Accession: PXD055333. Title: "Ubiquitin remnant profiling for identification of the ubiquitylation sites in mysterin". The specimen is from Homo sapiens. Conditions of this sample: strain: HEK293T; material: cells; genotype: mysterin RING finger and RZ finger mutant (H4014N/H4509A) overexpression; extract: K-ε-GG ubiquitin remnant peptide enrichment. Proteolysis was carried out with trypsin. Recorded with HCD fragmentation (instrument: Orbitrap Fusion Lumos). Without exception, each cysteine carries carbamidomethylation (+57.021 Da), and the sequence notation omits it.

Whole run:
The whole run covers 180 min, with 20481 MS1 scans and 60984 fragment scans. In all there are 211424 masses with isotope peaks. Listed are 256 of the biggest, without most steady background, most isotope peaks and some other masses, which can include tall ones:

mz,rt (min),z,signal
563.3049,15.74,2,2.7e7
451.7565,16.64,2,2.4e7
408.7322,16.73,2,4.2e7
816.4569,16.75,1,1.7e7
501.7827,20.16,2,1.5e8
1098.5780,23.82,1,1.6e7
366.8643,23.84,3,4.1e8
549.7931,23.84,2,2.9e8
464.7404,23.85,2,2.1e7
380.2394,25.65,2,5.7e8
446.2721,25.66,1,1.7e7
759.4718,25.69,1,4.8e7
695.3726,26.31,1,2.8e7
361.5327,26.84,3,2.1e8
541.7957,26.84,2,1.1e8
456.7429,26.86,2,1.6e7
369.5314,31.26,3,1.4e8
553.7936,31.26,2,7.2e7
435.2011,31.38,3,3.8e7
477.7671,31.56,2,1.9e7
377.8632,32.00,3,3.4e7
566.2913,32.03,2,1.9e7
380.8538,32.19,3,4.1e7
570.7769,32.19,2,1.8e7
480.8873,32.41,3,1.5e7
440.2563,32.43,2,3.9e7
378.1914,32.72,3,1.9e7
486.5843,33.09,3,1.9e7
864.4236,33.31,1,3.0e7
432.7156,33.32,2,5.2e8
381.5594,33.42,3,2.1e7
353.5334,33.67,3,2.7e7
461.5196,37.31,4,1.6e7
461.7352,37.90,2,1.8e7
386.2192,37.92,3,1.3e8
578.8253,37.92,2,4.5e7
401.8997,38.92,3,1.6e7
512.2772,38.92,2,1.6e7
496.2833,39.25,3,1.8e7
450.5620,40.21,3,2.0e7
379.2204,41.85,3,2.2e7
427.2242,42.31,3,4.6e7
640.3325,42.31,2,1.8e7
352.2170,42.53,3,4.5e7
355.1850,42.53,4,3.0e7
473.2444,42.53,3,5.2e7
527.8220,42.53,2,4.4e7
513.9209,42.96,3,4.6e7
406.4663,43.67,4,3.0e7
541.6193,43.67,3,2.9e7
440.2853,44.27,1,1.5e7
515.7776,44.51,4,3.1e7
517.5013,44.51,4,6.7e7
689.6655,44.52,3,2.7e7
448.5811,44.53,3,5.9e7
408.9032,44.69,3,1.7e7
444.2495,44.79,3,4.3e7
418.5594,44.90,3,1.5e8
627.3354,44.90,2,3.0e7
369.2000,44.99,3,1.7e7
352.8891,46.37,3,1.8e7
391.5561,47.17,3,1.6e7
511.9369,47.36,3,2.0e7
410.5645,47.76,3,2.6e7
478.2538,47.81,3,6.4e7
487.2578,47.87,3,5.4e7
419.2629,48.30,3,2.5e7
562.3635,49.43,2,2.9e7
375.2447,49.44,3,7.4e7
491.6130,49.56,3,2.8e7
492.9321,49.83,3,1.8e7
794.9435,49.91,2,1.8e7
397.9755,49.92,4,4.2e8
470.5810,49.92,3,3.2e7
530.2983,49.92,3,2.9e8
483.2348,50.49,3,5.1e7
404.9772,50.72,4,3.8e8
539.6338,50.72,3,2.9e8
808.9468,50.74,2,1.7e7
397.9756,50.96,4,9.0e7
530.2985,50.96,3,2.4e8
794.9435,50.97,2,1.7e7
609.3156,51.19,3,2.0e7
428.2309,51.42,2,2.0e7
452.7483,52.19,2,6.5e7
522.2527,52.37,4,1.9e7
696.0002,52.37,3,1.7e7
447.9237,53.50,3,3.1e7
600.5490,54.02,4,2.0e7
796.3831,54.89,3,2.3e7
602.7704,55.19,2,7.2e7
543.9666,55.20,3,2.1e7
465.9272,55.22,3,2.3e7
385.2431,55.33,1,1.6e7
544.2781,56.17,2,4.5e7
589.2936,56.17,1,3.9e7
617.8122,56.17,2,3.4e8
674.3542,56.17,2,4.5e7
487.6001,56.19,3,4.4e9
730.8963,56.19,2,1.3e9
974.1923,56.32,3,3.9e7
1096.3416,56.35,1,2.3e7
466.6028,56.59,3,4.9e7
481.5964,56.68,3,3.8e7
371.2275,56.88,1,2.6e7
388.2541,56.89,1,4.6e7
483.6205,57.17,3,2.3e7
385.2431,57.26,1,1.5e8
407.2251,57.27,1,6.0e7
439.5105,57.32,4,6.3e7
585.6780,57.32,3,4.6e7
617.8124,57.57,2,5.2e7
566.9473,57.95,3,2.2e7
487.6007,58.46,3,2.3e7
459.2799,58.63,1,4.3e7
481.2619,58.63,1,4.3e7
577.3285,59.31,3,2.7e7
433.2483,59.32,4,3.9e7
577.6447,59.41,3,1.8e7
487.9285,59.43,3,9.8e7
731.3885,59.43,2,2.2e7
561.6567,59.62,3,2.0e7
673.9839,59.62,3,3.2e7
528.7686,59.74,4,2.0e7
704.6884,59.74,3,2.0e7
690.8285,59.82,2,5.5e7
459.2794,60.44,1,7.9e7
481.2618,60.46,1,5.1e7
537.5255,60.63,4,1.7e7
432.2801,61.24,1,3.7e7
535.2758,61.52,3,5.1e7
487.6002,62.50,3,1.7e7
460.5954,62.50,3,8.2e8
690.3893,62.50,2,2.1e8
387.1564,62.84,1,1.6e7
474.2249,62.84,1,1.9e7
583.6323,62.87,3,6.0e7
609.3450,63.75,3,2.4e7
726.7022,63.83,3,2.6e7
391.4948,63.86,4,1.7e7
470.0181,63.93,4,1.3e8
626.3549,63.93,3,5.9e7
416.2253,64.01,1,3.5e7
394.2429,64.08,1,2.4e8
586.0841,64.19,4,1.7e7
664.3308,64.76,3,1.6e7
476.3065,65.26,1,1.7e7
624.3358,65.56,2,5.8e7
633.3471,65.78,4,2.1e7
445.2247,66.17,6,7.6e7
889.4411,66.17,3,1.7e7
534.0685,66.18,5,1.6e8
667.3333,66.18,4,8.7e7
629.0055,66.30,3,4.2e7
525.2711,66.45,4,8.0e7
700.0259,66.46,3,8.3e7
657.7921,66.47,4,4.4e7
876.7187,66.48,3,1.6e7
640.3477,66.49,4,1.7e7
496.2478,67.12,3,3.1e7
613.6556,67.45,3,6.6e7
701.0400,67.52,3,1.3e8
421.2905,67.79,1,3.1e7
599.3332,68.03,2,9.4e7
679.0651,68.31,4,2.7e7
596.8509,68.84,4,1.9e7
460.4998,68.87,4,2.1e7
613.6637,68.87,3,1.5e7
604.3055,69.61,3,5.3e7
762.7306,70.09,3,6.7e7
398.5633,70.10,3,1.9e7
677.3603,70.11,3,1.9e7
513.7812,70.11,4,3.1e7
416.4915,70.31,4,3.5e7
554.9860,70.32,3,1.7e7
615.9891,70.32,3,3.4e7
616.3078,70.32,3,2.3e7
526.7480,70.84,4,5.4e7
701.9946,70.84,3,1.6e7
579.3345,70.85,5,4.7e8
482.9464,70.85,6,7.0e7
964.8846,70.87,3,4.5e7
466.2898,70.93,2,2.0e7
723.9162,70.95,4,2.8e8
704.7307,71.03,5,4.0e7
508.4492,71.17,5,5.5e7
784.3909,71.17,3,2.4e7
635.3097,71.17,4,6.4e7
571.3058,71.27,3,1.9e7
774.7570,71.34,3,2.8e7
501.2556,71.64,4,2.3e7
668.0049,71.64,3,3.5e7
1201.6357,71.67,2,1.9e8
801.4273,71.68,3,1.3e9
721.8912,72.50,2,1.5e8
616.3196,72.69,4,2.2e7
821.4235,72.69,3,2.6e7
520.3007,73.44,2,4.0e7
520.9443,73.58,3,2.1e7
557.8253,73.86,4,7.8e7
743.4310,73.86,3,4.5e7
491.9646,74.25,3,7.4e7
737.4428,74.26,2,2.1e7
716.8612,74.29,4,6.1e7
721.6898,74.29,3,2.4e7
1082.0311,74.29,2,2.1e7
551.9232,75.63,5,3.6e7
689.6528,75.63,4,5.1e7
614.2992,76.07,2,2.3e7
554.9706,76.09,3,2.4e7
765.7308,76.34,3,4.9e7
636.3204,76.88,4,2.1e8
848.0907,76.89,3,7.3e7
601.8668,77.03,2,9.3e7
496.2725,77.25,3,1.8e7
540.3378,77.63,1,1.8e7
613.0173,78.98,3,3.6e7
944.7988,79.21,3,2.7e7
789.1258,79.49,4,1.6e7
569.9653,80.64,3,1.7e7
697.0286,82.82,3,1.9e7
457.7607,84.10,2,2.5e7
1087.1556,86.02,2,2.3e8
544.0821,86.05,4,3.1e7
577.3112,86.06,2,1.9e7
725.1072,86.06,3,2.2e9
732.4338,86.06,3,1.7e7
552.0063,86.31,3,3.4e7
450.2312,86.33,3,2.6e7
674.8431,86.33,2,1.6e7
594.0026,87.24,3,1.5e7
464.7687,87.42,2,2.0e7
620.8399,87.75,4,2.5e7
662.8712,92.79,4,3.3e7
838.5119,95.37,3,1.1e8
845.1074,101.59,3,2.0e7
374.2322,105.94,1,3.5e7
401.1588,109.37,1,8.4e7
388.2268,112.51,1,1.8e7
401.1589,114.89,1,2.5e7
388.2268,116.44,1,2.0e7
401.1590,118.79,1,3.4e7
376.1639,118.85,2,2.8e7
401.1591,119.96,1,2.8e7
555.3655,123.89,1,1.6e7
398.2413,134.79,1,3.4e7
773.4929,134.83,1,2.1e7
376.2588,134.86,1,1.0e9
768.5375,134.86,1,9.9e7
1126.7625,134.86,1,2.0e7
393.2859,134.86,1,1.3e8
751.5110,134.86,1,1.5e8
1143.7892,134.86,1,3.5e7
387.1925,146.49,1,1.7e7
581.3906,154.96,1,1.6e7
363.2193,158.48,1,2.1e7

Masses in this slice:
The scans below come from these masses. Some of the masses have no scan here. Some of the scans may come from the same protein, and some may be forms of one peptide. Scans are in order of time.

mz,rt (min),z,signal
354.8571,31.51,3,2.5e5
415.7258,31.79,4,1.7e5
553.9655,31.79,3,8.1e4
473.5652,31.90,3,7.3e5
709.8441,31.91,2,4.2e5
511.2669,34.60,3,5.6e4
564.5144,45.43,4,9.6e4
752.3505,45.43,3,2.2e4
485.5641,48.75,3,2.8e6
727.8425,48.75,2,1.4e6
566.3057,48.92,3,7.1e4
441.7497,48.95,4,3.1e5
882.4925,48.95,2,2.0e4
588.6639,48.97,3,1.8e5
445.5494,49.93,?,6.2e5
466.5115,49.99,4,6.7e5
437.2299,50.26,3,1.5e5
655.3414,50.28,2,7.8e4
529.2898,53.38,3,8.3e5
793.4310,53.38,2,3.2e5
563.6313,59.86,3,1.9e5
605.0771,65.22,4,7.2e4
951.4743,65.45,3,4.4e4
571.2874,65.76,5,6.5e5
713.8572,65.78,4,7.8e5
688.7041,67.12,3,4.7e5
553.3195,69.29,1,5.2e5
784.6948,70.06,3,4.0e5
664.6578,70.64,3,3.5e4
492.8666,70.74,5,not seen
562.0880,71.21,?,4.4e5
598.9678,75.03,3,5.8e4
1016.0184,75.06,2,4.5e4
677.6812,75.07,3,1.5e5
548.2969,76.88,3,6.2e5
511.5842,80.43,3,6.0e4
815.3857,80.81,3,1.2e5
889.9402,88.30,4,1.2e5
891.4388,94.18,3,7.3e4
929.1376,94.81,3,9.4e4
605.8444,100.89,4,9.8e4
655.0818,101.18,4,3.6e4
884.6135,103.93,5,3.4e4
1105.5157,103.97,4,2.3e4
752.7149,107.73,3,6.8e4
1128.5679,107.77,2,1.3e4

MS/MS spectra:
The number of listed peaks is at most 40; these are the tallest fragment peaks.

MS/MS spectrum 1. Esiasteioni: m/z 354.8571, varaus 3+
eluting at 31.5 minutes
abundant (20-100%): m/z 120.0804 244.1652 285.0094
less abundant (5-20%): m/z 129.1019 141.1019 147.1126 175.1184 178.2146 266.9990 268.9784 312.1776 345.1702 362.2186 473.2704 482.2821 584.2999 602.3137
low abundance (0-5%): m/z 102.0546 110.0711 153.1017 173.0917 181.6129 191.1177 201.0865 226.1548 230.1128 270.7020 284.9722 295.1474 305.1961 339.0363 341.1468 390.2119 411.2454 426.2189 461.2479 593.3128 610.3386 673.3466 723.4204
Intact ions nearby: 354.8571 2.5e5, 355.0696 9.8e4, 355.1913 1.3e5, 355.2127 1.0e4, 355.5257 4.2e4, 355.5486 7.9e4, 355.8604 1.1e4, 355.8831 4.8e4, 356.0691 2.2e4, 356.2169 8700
Candidate: K[GG]FAETQPK [secure, 99%]
Protein: Elongation factor 1-gamma (EEF1G, P26641)
Peak labels: Imm-E = 102.05; Imm-F = 120.08; y1-H2O = 129.10; y1 = 147.11; y2-H2O = 226.15; y2 = 244.17; a2 = 362.22; b2 = 390.21; b3 = 461.25; y4 = 473.27; y5-H2O = 584.30; y5 = 602.31; y6 = 673.35

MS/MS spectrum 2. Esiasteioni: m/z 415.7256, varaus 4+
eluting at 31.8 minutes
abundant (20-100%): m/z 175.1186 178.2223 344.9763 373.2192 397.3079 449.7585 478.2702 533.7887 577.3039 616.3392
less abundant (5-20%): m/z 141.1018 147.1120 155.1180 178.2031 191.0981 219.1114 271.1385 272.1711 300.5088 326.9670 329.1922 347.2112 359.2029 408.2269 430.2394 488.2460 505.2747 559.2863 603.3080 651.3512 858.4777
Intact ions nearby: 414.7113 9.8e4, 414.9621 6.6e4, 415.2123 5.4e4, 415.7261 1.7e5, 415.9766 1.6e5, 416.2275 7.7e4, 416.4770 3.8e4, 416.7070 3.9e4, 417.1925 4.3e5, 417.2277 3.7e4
Candidate: KFAETQPK[GG]KDTPR [probable, 95%]
Protein: Elongation factor 1-gamma (EEF1G, P26641)
Peak labels: y1 = 175.12; FA internal = 219.11; y2 = 272.17; b3 = 347.21; y3 = 373.22; y7++ = 478.27; y4 = 488.25; y8-NH3++ = 533.79; b5-H2O = 559.29; y5 = 616.34; y6 = 858.48

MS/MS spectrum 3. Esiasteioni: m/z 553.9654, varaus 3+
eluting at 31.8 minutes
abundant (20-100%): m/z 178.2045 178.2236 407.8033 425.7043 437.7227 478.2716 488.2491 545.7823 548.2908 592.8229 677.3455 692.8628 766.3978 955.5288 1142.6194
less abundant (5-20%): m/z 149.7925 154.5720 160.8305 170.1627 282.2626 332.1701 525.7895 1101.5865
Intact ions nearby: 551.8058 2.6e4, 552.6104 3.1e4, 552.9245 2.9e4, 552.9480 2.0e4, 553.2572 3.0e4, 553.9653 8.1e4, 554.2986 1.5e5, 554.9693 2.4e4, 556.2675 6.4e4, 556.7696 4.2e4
Candidate: KFAETQPK[GG]KDTPR [favoured, 65%] / KFAETQPKK[GG]DTPR [outside chance, 20%]
Protein: Elongation factor 1-gamma (EEF1G, P26641)
Peak labels under the best match: y7++ = 478.27; y4 = 488.25; p-NH3+++ = 548.29; y9++ = 592.82; y11++ = 692.86; y12++ = 766.40; y7 = 955.53

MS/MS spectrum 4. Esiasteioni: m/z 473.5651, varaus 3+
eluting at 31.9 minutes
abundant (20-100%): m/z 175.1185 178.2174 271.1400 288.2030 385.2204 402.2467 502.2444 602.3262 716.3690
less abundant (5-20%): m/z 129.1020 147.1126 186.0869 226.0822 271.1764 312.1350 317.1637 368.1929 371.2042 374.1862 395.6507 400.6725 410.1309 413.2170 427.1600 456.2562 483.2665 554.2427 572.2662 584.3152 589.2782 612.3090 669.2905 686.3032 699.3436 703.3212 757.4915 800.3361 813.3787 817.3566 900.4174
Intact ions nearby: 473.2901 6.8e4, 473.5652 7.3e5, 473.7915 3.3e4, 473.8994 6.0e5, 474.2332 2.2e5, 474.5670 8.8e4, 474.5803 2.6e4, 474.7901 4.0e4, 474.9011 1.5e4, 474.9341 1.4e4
Candidate: MK[GG]QSNNEANLR [secure, 98%]
Protein: Programmed cell death 6-interacting protein (PDCD6IP, Q8WUM4)
Peak labels: y1 = 175.12; AN internal = 186.09; y2-NH3 = 271.18; y2 = 288.20; K[GG]Q internal = 371.20; b2 = 374.19; y3-NH3 = 385.22; b6-NH3++ = 400.67; y3 = 402.25; y4-NH3 = 456.26; b3 = 502.24; y5-H2O = 584.32; b4 = 589.28; y5 = 602.33; y6-NH3 = 699.34; b5 = 703.32; y6 = 716.37; b6-NH3 = 800.34; y7-NH3 = 813.38; b6 = 817.36; y8-NH3 = 900.42

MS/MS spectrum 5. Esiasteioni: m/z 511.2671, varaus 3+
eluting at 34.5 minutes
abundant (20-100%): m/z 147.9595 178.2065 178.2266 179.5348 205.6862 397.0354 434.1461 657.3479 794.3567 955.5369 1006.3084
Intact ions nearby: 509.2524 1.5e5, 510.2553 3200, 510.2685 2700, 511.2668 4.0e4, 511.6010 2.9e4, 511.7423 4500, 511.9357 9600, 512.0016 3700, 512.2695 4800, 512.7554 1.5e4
Candidate: FAETQPK[GG]KDTPR [outside chance, 35%] / FAETQPKK[GG]DTPR [outside chance, 25%]
Protein: Elongation factor 1-gamma (EEF1G, P26641), if the peptide is right
Peak labels under the best match: y10++ = 657.35; y7 = 955.54

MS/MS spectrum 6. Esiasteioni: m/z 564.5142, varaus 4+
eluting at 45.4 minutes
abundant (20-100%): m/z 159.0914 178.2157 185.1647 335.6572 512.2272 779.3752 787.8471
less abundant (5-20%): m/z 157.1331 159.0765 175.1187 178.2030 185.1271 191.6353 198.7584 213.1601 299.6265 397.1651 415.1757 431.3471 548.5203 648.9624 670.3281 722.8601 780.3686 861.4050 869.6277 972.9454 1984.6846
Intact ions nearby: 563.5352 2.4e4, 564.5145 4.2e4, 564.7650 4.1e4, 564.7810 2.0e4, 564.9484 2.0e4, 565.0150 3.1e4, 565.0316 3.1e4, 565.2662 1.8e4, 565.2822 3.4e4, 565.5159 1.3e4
Candidate: HYNPWSMK[GG]CHQQQLQR [probable, 90%]
Protein: Inositol hexakisphosphate kinase 2 (IP6K2, Q9UHH9)
Peak labels: Imm-W = 159.09; y1 = 175.12; b3-H2O = 397.17; b3 = 415.18; b4 = 512.23; y9++ = 670.33; y11++ = 779.38

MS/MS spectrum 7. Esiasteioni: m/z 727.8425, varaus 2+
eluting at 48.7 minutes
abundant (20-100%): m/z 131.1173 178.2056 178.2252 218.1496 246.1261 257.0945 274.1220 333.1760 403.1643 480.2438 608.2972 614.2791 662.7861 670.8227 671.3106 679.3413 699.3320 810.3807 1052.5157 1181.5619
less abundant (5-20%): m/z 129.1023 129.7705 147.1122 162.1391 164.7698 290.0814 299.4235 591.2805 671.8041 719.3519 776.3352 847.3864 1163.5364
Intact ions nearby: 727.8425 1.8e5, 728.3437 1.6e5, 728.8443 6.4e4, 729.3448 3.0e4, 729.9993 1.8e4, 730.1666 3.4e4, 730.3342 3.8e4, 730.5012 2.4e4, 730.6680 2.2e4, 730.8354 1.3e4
Candidate: LCEK[GG]MAQFDAK [secure, 99%]
Protein: Elongation factor 1-gamma (EEF1G, P26641)
Peak labels: y1-H2O = 129.10; y1 = 147.11; y2 = 218.15; a2 = 246.13; b2 = 274.12; CE internal = 290.08; y3 = 333.18; b3 = 403.16; y4 = 480.24; y9++ = 591.28; y5 = 608.30; y10-NH3++ = 662.79; y6 = 679.34; b5 = 776.34; y7 = 810.38; b6 = 847.39; y8 = 1052.52; y9-H2O = 1163.54; y9 = 1181.56

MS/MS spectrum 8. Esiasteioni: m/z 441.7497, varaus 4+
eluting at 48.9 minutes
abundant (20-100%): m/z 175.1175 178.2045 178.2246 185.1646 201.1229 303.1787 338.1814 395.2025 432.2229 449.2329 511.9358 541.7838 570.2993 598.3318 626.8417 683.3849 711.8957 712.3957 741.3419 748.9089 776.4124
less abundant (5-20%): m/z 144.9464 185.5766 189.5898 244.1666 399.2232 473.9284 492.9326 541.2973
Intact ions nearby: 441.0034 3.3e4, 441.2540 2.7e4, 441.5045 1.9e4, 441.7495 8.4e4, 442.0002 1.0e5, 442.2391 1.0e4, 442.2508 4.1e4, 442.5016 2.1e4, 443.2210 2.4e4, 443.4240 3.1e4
Candidate: IVEGILK[GG]RPPDEQR [secure, 99%]
Protein: Elongin-B (ELOB, Q15370)
Peak labels: y1 = 175.12; a2 = 185.16; y2 = 303.18; b4 = 399.22; y3 = 432.22; y7++ = 449.23; y8++ = 570.30; y9++ = 626.84; y10++ = 683.38; y11++ = 711.90; y11++ iso1 = 712.40; y6 = 741.34; y12++ = 776.41

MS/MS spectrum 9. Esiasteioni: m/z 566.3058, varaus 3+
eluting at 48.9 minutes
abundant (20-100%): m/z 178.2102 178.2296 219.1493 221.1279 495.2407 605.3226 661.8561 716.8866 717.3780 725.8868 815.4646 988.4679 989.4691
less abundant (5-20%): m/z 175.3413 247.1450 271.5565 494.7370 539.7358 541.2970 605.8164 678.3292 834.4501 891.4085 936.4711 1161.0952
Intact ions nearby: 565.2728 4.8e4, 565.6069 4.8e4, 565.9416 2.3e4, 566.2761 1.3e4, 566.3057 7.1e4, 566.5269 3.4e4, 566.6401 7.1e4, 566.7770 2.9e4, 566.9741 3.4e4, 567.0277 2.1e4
Candidate: FVQLEGAHPLEK[GG]SK [favoured, 80%] / FVQLEGAHPLEKSK[GG] [outside chance, 10%]
Protein: Nucleolar complex protein 4 homolog (NOC4L, Q9BVI4)
Peak labels under the best match: a2 = 219.15; b2 = 247.15; y4 = 605.32; y11++ = 661.86; y12-H2O++ = 716.89; y12-NH3++ = 717.38; y12++ = 725.89; y6 = 815.46

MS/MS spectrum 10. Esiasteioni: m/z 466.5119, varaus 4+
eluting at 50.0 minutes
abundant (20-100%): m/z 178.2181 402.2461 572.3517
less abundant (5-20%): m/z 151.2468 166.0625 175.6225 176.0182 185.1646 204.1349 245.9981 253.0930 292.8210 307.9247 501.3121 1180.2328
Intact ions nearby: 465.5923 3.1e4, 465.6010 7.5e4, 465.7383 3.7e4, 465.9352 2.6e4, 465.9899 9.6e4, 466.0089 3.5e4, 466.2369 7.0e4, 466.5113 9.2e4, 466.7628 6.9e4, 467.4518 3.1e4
Candidate: K[GG]KPFVYTQGQAVLNR [outside chance, 30%] / KK[GG]PFVYTQGQAVLNR [outside chance, 30%]
Protein: Aminopeptidase B (RNPEP, Q9H4A4), if the peptide is right
Peak labels under the best match: y3 = 402.25; y4 = 501.31; y5 = 572.35

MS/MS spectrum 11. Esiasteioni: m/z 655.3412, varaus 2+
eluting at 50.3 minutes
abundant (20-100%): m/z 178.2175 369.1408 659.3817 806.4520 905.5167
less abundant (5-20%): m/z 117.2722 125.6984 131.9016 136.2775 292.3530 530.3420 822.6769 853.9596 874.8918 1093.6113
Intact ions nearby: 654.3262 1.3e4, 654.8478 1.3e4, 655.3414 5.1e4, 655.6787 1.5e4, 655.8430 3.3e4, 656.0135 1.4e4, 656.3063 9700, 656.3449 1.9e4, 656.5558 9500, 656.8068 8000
Candidate: ESSTVFELK[GG]R [secure, 99%]
Protein: Elongin-B (ELOB, Q15370)
Peak labels: y3 = 530.34; y4 = 659.38; y5 = 806.45; y6 = 905.52; y8 = 1093.61

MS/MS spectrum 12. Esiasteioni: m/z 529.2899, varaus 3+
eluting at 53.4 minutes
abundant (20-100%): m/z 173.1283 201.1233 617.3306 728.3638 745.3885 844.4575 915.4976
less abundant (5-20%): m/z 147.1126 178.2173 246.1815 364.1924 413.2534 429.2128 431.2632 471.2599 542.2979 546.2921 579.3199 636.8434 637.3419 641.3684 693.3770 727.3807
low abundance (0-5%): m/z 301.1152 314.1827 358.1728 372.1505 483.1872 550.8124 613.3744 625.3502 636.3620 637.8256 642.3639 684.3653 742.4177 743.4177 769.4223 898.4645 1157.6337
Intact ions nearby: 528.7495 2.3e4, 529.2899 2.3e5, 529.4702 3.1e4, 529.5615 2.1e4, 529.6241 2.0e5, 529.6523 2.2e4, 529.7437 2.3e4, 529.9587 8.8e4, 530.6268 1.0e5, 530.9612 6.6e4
Candidate: TVLDK[GG]AVQADGQVK [secure, 99%]
Protein: Programmed cell death 6-interacting protein (PDCD6IP, Q8WUM4)
Peak labels: y1 = 147.11; a2 = 173.13; b2 = 201.12; y2 = 246.18; DGQ internal = 301.12; K[GG]A internal = 314.18; DK[GG] internal = 358.17; y7-H2O++ = 364.19; QADG internal = 372.15; y4-H2O = 413.25; DK[GG]A internal = 429.21; y4 = 431.26; LDK[GG] internal = 471.26; LDK[GG]A internal = 542.30; y5 = 546.29; y10++ = 579.32; y6 = 617.33; y11++ = 636.84; y11++ iso1 = 637.34; y12-H2O++ = 684.37; y12++ = 693.38; y7-H2O = 727.38; y7-NH3 = 728.36; b6 = 742.42; y7 = 745.39; y8 = 844.46; y9-NH3 = 898.46; y9 = 915.50; y10 = 1157.63

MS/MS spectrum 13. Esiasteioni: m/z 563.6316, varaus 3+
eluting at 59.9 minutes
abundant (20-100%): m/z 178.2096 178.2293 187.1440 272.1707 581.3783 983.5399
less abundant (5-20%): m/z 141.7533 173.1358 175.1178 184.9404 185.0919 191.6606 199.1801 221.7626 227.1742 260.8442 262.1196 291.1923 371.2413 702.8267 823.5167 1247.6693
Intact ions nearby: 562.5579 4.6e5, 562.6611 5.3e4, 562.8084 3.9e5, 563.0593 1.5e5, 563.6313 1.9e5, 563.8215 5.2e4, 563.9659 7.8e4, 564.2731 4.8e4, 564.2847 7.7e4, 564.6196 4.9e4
Candidate: FNETTLCK[GG]PLVPR [secure, 99%]
Protein: Inositol hexakisphosphate kinase 2 (IP6K2, Q9UHH9)
Peak labels: y1 = 175.12; b2 = 262.12; y2 = 272.17; y5++ = 291.19; y3 = 371.24; y5 = 581.38; y6 = 823.52; y7 = 983.54

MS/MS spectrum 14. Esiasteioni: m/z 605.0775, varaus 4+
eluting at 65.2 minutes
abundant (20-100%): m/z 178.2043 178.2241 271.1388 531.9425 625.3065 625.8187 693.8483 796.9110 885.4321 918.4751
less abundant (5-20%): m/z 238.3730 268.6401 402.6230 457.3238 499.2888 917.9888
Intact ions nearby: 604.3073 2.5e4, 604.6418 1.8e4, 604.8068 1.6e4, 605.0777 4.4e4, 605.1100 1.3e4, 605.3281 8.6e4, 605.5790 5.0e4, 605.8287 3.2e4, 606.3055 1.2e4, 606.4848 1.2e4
Candidate: AK[GG]GVLLEPFVHQVGGHSCVLR [uncertain, 60%]
Protein: Inositol hexakisphosphate kinase 2 (IP6K2, Q9UHH9), if the peptide is right
Peak labels: y11++ = 625.31; y14++ = 796.91; y8 = 885.43; y16++ = 917.99

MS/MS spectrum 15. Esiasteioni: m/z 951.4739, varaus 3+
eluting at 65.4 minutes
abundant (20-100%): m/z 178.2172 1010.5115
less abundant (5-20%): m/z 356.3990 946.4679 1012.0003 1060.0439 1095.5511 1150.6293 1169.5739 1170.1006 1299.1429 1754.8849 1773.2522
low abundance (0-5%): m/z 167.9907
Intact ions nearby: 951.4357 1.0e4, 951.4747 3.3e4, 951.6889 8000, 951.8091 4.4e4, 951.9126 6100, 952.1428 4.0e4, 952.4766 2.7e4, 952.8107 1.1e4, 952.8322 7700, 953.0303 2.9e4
Candidate: EKEEFAVPENSSVQQFK[GG]EEISKR [outside chance, 30%] / EKEEFAVPENSSVQQFKEEISK[GG]R [outside chance, 25%]
Protein: Ubiquilin-1 (UBQLN1, Q9UMX0), if the peptide is right
Peak labels under the best match: y16++ = 1010.51; y17++ = 1060.04; y18++ = 1095.55; y8 = 1150.63

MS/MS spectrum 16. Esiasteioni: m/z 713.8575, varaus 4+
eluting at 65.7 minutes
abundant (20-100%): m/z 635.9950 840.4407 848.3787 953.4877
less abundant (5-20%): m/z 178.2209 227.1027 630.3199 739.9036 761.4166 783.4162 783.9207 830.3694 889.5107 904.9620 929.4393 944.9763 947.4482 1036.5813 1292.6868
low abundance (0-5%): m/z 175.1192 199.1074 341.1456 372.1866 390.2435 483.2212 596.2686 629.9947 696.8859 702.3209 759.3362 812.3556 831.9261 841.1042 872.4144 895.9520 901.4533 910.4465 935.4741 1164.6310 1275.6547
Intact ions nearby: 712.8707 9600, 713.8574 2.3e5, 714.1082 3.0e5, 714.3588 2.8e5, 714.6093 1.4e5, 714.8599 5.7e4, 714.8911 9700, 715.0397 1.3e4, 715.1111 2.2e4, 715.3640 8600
Candidate: EK[GG]EEFAVPENSSVQQFKEEISKR [secure, 99%]
Protein: Ubiquilin-1 (UBQLN1, Q9UMX0)
Peak labels: y1 = 175.12; PE-CO internal = 199.11; PE internal = 227.10; PEN internal = 341.15; b2 = 372.19; y3 = 390.24; b3-H2O = 483.22; y16+++ = 636.00; y12++ = 739.90; b5-H2O = 759.34; y6 = 761.42; y13++ = 783.42; y13++ iso1 = 783.92; b6-H2O = 830.37; y14-NH3++ = 831.93; y14++ = 840.44; b6 = 848.38; y7 = 889.51; y15-H2O++ = 895.95; y15++ = 904.96; b7-H2O = 929.44; y16-NH3++ = 944.98; b7 = 947.45; y16++ = 953.49; y8 = 1036.58; y9 = 1164.63; y10 = 1292.69

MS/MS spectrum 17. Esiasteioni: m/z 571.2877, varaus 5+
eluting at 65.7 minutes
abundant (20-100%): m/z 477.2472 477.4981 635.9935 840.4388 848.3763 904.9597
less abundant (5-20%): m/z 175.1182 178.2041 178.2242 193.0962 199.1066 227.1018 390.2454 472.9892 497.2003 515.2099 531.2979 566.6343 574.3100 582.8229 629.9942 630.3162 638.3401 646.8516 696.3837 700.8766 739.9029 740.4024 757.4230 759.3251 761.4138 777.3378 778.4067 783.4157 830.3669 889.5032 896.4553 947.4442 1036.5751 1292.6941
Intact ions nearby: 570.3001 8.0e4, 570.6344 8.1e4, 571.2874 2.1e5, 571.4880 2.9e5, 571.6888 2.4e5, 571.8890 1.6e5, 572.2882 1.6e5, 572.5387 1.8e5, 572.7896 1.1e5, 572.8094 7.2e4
Same neutral mass as scan 16, in a different charge state and at about the same time. The peaks in common include scan 16's y7, y8, y10, y12++, y13++, y14++, y15++ and y16+++.
Candidate: EK[GG]EEFAVPENSSVQQFKEEISKR [secure, 99%]
Protein: Ubiquilin-1 (UBQLN1, Q9UMX0)
Peak labels: y1 = 175.12; PE-CO internal = 199.11; PE internal = 227.10; y3 = 390.25; PENSS internal = 515.21; y9-NH3++ = 574.31; y9++ = 582.82; y16+++ = 635.99; y10-NH3++ = 638.34; y10++ = 646.85; y11++ = 696.38; y12++ = 739.90; y12++ iso1 = 740.40; b5-H2O = 759.33; y6 = 761.41; b5 = 777.34; y13++ = 783.42; b6-H2O = 830.37; y14++ = 840.44; b6 = 848.38; y7 = 889.50; y15++ = 904.96; b7 = 947.44; y8 = 1036.58; y10 = 1292.69

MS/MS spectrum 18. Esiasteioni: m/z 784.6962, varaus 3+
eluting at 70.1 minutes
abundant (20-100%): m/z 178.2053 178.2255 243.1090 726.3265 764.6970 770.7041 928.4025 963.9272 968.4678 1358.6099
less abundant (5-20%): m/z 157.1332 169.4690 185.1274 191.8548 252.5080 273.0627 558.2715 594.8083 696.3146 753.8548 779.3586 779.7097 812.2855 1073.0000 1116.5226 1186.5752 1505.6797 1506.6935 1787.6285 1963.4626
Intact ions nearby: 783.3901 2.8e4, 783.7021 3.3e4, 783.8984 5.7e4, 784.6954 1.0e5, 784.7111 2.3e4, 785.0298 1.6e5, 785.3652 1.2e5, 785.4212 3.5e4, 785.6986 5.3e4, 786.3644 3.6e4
Candidate: LANQAADYFGDAFK[GG]QCQYK [probable, 90%]
Protein: Programmed cell death 6-interacting protein (PDCD6IP, Q8WUM4)
Peak labels: a2 = 157.13; b2 = 185.13; y7++ = 558.27; y5 = 726.33; y6 = 968.47; y8 = 1186.58; y10 = 1358.61; y11 = 1505.68; y11 iso1 = 1506.69

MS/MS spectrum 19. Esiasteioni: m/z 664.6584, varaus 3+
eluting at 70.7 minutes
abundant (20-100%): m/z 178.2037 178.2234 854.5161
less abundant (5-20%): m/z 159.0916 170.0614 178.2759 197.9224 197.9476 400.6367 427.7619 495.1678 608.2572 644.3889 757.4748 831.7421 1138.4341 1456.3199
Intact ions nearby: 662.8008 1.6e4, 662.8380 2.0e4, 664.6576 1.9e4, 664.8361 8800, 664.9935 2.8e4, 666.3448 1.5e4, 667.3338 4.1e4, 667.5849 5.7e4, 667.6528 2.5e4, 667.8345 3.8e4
Candidate: [Gln->pyro-Glu]-QHMDITGEENPLNK[GG]LR [probable, 90%]
Protein: Aminopeptidase B (RNPEP, Q9H4A4)
Peak labels: y6++ = 427.76; b4 = 495.17; b5 = 608.26; y4 = 644.39; y5 = 757.47; y6 = 854.52; b10 = 1138.43

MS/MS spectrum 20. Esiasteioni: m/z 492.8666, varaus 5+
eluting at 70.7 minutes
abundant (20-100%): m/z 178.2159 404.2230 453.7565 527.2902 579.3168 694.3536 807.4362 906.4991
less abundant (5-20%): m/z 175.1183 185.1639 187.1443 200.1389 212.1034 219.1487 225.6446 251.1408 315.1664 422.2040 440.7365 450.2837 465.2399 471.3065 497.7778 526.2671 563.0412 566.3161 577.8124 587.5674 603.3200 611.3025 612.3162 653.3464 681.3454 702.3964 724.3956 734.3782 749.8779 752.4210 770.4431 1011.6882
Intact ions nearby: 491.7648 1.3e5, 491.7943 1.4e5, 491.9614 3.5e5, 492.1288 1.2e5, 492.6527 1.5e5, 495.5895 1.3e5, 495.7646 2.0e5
Candidate: AKDPFAHLPK[GG]STFVLDEFKR [secure, 99%]
Protein: Elongation factor 1-gamma (EEF1G, P26641)
Peak labels: y1 = 175.12; b2 = 200.14; y3++ = 225.64; b3 = 315.17; y6++ = 404.22; b8++ = 440.74; y3 = 450.28; y7++ = 453.76; y8++ = 527.29; y9++ = 577.81; y4 = 579.32; b6-H2O = 612.32; y5 = 694.35; y6 = 807.44; y7 = 906.50

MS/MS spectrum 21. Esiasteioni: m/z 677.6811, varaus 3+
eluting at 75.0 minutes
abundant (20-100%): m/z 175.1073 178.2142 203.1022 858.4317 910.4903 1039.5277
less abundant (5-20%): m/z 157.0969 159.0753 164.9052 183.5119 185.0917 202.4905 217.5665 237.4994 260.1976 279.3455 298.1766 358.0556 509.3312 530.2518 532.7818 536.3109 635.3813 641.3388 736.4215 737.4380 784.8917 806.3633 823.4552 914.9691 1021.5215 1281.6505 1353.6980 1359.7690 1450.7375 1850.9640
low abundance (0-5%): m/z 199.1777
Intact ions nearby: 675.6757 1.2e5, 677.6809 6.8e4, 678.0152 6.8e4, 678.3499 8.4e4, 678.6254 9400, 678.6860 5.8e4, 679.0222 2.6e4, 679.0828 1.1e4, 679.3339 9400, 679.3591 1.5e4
Candidate: TTIFTDAK[GG]ESSTVFELK [secure, 99%]
Protein: Elongin-B (ELOB, Q15370)
Peak labels: a2 = 175.11; b2-H2O = 185.09; b2 = 203.10; y2 = 260.20; b3-H2O = 298.18; y4 = 536.31; y5 = 635.38; y10++ = 641.34; y6 = 736.42; y13++ = 784.89; y7 = 823.46; y14++ = 858.43; y8 = 910.49; y15++ = 914.97; y9-H2O = 1021.52; y9 = 1039.53; y10 = 1281.65

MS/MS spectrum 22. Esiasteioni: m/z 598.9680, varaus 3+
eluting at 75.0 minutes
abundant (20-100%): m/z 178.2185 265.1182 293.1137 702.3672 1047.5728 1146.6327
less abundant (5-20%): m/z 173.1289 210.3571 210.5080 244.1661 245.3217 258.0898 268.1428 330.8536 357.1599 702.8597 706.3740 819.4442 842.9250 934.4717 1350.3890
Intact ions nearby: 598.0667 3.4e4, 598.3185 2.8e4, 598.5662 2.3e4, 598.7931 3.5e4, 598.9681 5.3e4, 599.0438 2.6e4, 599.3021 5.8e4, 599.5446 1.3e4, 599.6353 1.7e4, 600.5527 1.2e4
Candidate: YEVPCVLDLK[GG]MGTR [secure, 99%]
Protein: Inositol hexakisphosphate kinase 2 (IP6K2, Q9UHH9)
Peak labels: PC internal = 258.09; a2 = 265.12; b2 = 293.11; VPC internal = 357.16; y11++ = 702.37; y5 = 706.37; y6 = 819.44; y7 = 934.47; y8 = 1047.57; y9 = 1146.63

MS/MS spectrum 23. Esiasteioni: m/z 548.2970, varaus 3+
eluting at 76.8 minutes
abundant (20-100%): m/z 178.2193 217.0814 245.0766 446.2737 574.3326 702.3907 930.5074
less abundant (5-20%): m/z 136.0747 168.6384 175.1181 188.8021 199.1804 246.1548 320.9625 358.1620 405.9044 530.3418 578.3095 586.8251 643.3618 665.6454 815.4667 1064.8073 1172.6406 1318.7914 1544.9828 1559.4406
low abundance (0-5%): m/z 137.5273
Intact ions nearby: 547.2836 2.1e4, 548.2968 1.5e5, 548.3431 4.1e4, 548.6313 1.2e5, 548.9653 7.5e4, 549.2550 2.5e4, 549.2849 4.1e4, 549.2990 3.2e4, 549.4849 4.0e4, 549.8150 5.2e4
Candidate: DELLK[GG]DLQQSIAR [secure, 99%]
Protein: Programmed cell death 6-interacting protein (PDCD6IP, Q8WUM4)
Peak labels: y1 = 175.12; a2 = 217.08; b2 = 245.08; y2 = 246.15; b3 = 358.16; y4 = 446.27; y5 = 574.33; y9-NH3++ = 578.31; y9++ = 586.83; y10++ = 643.36; y6 = 702.39; y7 = 815.47; y8 = 930.51; y9 = 1172.64

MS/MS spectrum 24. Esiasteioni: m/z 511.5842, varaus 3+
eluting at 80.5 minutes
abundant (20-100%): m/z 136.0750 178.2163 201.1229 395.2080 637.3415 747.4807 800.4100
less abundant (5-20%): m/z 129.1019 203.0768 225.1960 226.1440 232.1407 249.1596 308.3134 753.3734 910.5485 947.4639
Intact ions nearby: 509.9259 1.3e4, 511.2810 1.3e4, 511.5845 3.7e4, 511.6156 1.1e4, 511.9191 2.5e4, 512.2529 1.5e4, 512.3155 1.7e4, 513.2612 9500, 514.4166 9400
Candidate: DLEDLFYK[GG]YGR [secure, 99%]
Protein: Serine/arginine-rich splicing factor 9 (SRSF9, Q13242)
Peak labels: Imm-Y = 136.08; a2 = 201.12; y2 = 232.14; y3 = 395.21; y4 = 637.34; y5 = 800.41; y6 = 947.46

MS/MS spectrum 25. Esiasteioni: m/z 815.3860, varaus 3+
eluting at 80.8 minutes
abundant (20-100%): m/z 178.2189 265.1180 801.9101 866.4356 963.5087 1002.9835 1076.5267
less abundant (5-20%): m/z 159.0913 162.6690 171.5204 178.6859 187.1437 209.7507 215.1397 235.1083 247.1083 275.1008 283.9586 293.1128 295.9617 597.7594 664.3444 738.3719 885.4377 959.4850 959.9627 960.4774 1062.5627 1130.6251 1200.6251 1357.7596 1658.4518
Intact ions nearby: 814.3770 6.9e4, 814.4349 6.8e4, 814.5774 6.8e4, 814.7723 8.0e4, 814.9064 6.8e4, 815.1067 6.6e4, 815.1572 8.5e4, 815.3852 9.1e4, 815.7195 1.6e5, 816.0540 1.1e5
Candidate: EYFSWEGAFQHVGK[GG]AFNQGK [favoured, 80%] / EYFSWEGAFQHVGKAFNQGK[GG] [outside chance, 10%]
Protein: Elongation factor 1-gamma (EEF1G, P26641)
Peak labels under the best match: Imm-W = 159.09; FS internal = 235.11; a2 = 265.12; b2-H2O = 275.10; b2 = 293.11; y6 = 664.34; y14++ = 801.91; y15++ = 866.44; y16++ = 959.49; y8 = 963.51; y17++ = 1002.98; y9 = 1062.56; y18++ = 1076.53

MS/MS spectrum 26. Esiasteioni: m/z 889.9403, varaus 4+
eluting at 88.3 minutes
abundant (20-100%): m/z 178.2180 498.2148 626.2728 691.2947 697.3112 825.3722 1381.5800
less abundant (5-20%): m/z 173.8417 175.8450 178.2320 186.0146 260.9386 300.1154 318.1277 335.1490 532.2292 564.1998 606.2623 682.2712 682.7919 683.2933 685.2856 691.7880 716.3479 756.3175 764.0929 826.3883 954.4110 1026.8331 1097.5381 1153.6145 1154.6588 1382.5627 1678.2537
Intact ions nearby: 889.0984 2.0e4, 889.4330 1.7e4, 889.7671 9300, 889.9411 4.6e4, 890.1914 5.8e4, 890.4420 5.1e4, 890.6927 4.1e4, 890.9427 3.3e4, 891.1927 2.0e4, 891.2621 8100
Candidate: TSEVDLAK[GG]PLVKFIQQTYPSGGEEQAQYCR [uncertain, 55%] / TSEVDLAKPLVK[GG]FIQQTYPSGGEEQAQYCR [outside chance, 35%]
Protein: Programmed cell death 6-interacting protein (PDCD6IP, Q8WUM4)
Peak labels under the best match: b3-H2O = 300.12; b3 = 318.13; y2 = 335.15; y3 = 498.21; b5 = 532.23; y4 = 626.27; y12++ = 691.29; y5 = 697.31; b7 = 716.35; y6 = 825.37; y7 = 954.41; y12 = 1381.58

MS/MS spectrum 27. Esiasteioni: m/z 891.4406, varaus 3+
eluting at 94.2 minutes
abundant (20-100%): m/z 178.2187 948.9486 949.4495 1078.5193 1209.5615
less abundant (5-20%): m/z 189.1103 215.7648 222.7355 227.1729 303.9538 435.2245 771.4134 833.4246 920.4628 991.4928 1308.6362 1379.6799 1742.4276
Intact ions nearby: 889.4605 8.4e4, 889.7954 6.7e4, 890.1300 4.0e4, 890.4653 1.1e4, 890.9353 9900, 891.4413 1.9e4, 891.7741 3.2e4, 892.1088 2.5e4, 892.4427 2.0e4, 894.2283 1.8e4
Candidate: YSALIEVPDGFTAVMSASTWEK[GG]R [probable, 90%]
Protein: Aminopeptidase B (RNPEP, Q9H4A4)
Peak labels: b4 = 435.22; y5 = 833.42; y6 = 920.46; y16++ = 948.95; y16++ iso1 = 949.45; y7 = 991.49; y8 = 1078.52; y9 = 1209.56; y10 = 1308.64; y11 = 1379.68

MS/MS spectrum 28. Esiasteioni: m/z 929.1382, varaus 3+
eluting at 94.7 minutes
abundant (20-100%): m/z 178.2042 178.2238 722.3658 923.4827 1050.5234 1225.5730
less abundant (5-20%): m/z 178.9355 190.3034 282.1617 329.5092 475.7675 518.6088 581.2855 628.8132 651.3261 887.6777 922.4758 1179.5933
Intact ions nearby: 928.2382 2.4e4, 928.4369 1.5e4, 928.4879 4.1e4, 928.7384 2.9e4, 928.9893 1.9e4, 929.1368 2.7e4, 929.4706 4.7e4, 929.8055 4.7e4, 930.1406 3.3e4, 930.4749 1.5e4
Candidate: FTDLFEK[GG]MVPVSVQQSLAAYNQR [uncertain, 60%]
Protein: Programmed cell death 6-interacting protein (PDCD6IP, Q8WUM4), if the peptide is right
Peak labels: y10-NH3++ = 581.29; y5 = 651.33; y6 = 722.37; y8 = 922.48; y9 = 1050.52; b9 = 1225.57

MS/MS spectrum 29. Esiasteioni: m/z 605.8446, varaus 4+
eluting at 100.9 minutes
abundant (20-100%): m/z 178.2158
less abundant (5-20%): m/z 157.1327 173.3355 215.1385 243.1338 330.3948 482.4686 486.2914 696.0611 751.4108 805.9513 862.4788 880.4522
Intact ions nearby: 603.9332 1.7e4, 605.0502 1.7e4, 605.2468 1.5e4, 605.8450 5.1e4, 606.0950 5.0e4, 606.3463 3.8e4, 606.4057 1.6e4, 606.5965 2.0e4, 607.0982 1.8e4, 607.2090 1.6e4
Candidate: ELALSALLK[GG]FVQLEGAHPLEK [uncertain, 60%]
Protein: Nucleolar complex protein 4 homolog (NOC4L, Q9BVI4), if the peptide is right
Peak labels: a2 = 215.14; b2 = 243.13; y4 = 486.29; y7 = 751.41; y8 = 880.45

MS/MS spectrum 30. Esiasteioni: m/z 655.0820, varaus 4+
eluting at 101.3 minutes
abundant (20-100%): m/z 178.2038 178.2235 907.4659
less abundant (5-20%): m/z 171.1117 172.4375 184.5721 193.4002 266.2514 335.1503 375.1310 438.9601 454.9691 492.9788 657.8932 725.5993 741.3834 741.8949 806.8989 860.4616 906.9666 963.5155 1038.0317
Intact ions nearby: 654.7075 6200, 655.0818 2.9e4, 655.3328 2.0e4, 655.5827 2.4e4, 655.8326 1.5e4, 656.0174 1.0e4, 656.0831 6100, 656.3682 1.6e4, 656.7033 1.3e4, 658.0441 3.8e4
Candidate: GIMDQFISLMGQK[GG]GHALLIDCR [probable, 90%]
Protein: Galactokinase (GALK1, P51570)
Peak labels: b2 = 171.11; y2 = 335.15; MDQ internal = 375.13; y12++ = 741.38; y13++ = 806.90; y7 = 860.46; y15++ = 906.97; y15++ iso1 = 907.47; y16++ = 963.52

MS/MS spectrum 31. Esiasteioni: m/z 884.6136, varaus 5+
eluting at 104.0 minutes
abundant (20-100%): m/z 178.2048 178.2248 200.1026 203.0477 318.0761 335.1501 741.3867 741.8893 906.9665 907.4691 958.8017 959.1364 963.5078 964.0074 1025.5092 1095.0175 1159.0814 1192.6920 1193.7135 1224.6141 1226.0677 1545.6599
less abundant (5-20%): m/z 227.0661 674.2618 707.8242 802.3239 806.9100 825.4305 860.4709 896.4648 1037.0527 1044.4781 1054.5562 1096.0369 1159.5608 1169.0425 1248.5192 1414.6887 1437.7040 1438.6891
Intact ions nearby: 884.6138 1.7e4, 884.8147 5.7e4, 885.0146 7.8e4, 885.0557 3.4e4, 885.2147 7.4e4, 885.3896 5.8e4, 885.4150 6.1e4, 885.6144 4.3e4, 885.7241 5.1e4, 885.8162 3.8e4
Relative to scan 30, this peptide measures about 1801.73 Da heavier. The peaks in common include scan 30's y2, y7, y12++, y13++, y15++ and y16++.
Candidate: AQVCQQAEHSFAGMPCGIMDQFISLMGQK[GG]GHALLIDCR [probable, 90%]
Protein: Galactokinase (GALK1, P51570)
Peak labels: b2 = 200.10; y2 = 335.15; PCGIMD internal = 674.26; y12++ = 741.39; y12++ iso1 = 741.89; y13++ = 806.91; y7 = 860.47; y15++ = 906.97; y15++ iso1 = 907.47; y24+++ = 958.80; y24+++ iso1 = 959.14; y16++ = 963.51; y16++ iso1 = 964.01; y17++ = 1037.05; y9 = 1054.56; y24++ = 1437.70; b14 = 1545.66

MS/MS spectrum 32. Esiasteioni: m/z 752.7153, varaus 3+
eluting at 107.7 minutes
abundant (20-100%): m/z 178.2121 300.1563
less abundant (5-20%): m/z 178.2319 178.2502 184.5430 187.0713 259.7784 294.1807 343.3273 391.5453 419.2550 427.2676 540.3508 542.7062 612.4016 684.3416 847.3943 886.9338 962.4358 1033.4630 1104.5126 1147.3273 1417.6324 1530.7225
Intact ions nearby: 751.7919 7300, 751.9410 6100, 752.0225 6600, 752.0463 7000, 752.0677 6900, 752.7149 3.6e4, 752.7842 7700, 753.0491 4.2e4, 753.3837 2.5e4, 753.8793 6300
Candidate: DAIIAK[GG]LANQAADYFGDAFK [secure, 99%]
Protein: Programmed cell death 6-interacting protein (PDCD6IP, Q8WUM4)
Peak labels: b2 = 187.07; y2 = 294.18; b3 = 300.16; IAK[GG] internal = 427.27; IIAK[GG] internal = 540.35; y6 = 684.34; y7 = 847.39; y15++ = 886.93; y8 = 962.44; y9 = 1033.46; y10 = 1104.51; y13 = 1417.63; y14 = 1530.72

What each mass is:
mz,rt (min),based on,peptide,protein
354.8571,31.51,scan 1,K[GG]FAETQPK,EEF1G
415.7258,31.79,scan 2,KFAETQPK[GG]KDTPR,EEF1G
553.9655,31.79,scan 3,KFAETQPK[GG]KDTPR (site uncertain),EEF1G
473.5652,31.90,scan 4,MK[GG]QSNNEANLR,PDCD6IP
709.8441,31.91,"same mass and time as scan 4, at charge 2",MK[GG]QSNNEANLR,PDCD6IP
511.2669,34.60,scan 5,FAETQPK[GG]KDTPR (only a guess),"EEF1G, if the peptide is right"
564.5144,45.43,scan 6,HYNPWSMK[GG]CHQQQLQR,IP6K2
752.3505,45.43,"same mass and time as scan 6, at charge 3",HYNPWSMK[GG]CHQQQLQR,IP6K2
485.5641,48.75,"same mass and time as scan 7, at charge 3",LCEK[GG]MAQFDAK,EEF1G
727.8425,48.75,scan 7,LCEK[GG]MAQFDAK,EEF1G
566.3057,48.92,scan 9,FVQLEGAHPLEK[GG]SK (site uncertain),NOC4L
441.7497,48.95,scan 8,IVEGILK[GG]RPPDEQR,ELOB
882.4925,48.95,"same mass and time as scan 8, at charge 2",IVEGILK[GG]RPPDEQR,ELOB
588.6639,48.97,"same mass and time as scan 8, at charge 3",IVEGILK[GG]RPPDEQR,ELOB
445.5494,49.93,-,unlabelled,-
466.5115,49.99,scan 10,K[GG]KPFVYTQGQAVLNR (only a guess),"RNPEP, if the peptide is right"
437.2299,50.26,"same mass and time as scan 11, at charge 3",ESSTVFELK[GG]R,ELOB
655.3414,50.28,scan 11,ESSTVFELK[GG]R,ELOB
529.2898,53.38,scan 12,TVLDK[GG]AVQADGQVK,PDCD6IP
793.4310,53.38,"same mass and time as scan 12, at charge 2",TVLDK[GG]AVQADGQVK,PDCD6IP
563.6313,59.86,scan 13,FNETTLCK[GG]PLVPR,IP6K2
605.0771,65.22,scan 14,AK[GG]GVLLEPFVHQVGGHSCVLR (uncertain),"IP6K2, if the peptide is right"
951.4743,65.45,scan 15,EKEEFAVPENSSVQQFK[GG]EEISKR (only a guess),"UBQLN1, if the peptide is right"
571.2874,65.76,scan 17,EK[GG]EEFAVPENSSVQQFKEEISKR,UBQLN1
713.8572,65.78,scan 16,EK[GG]EEFAVPENSSVQQFKEEISKR,UBQLN1
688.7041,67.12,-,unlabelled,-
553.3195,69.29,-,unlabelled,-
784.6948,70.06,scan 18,LANQAADYFGDAFK[GG]QCQYK,PDCD6IP
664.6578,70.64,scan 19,[Gln->pyro-Glu]-QHMDITGEENPLNK[GG]LR,RNPEP
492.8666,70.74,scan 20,AKDPFAHLPK[GG]STFVLDEFKR,EEF1G
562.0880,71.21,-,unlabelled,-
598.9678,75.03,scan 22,YEVPCVLDLK[GG]MGTR,IP6K2
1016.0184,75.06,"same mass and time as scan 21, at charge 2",TTIFTDAK[GG]ESSTVFELK,ELOB
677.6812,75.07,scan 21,TTIFTDAK[GG]ESSTVFELK,ELOB
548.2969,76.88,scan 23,DELLK[GG]DLQQSIAR,PDCD6IP
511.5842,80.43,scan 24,DLEDLFYK[GG]YGR,SRSF9
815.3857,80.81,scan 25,EYFSWEGAFQHVGK[GG]AFNQGK (site uncertain),EEF1G
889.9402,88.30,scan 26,TSEVDLAK[GG]PLVKFIQQTYPSGGEEQAQYCR (site uncertain),PDCD6IP
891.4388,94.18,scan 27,YSALIEVPDGFTAVMSASTWEK[GG]R,RNPEP
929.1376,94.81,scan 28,FTDLFEK[GG]MVPVSVQQSLAAYNQR (uncertain),"PDCD6IP, if the peptide is right"
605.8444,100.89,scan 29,ELALSALLK[GG]FVQLEGAHPLEK (uncertain),"NOC4L, if the peptide is right"
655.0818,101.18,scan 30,GIMDQFISLMGQK[GG]GHALLIDCR,GALK1
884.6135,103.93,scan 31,AQVCQQAEHSFAGMPCGIMDQFISLMGQK[GG]GHALLIDCR,GALK1
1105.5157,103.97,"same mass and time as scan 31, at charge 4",AQVCQQAEHSFAGMPCGIMDQFISLMGQK[GG]GHALLIDCR,GALK1
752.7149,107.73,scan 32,DAIIAK[GG]LANQAADYFGDAFK,PDCD6IP
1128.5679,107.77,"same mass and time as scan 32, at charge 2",DAIIAK[GG]LANQAADYFGDAFK,PDCD6IP

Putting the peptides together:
- Scans 1, 2, 3, 7, 20 and 25: 5 peptides of Elongation factor 1-gamma (EEF1G, P26641). These scans cover residues 209-232, 276-295 and 415-434 of its 437 residues. Scan 5 may belong here too.
- Scans 4, 12, 18, 23, 26 and 32: 6 peptides of Programmed cell death 6-interacting protein (PDCD6IP, Q8WUM4). These scans cover residues 12-41, 210-234, 497-510, 639-649 and 703-715 of its 868 residues. Scan 28 may belong here too.
- Scans 6, 13 and 22: 3 peptides of Inositol hexakisphosphate kinase 2 (IP6K2, Q9UHH9). These scans cover residues 35-47, 175-190 and 213-226 of its 426 residues. Scan 14 may belong here too.
- Scans 8, 11 and 21: 3 peptides of Elongin-B (ELOB, Q15370). These scans cover residues 12-43 of its 118 residues.
- Scans 19 and 27: 2 peptides of Aminopeptidase B (RNPEP, Q9H4A4). These scans cover residues 191-213 and 381-396 of its 650 residues. Scan 10 may belong here too.
- Scans 30 and 31: 2 peptides of Galactokinase (GALK1, P51570). These scans cover residues 167-204 of its 392 residues.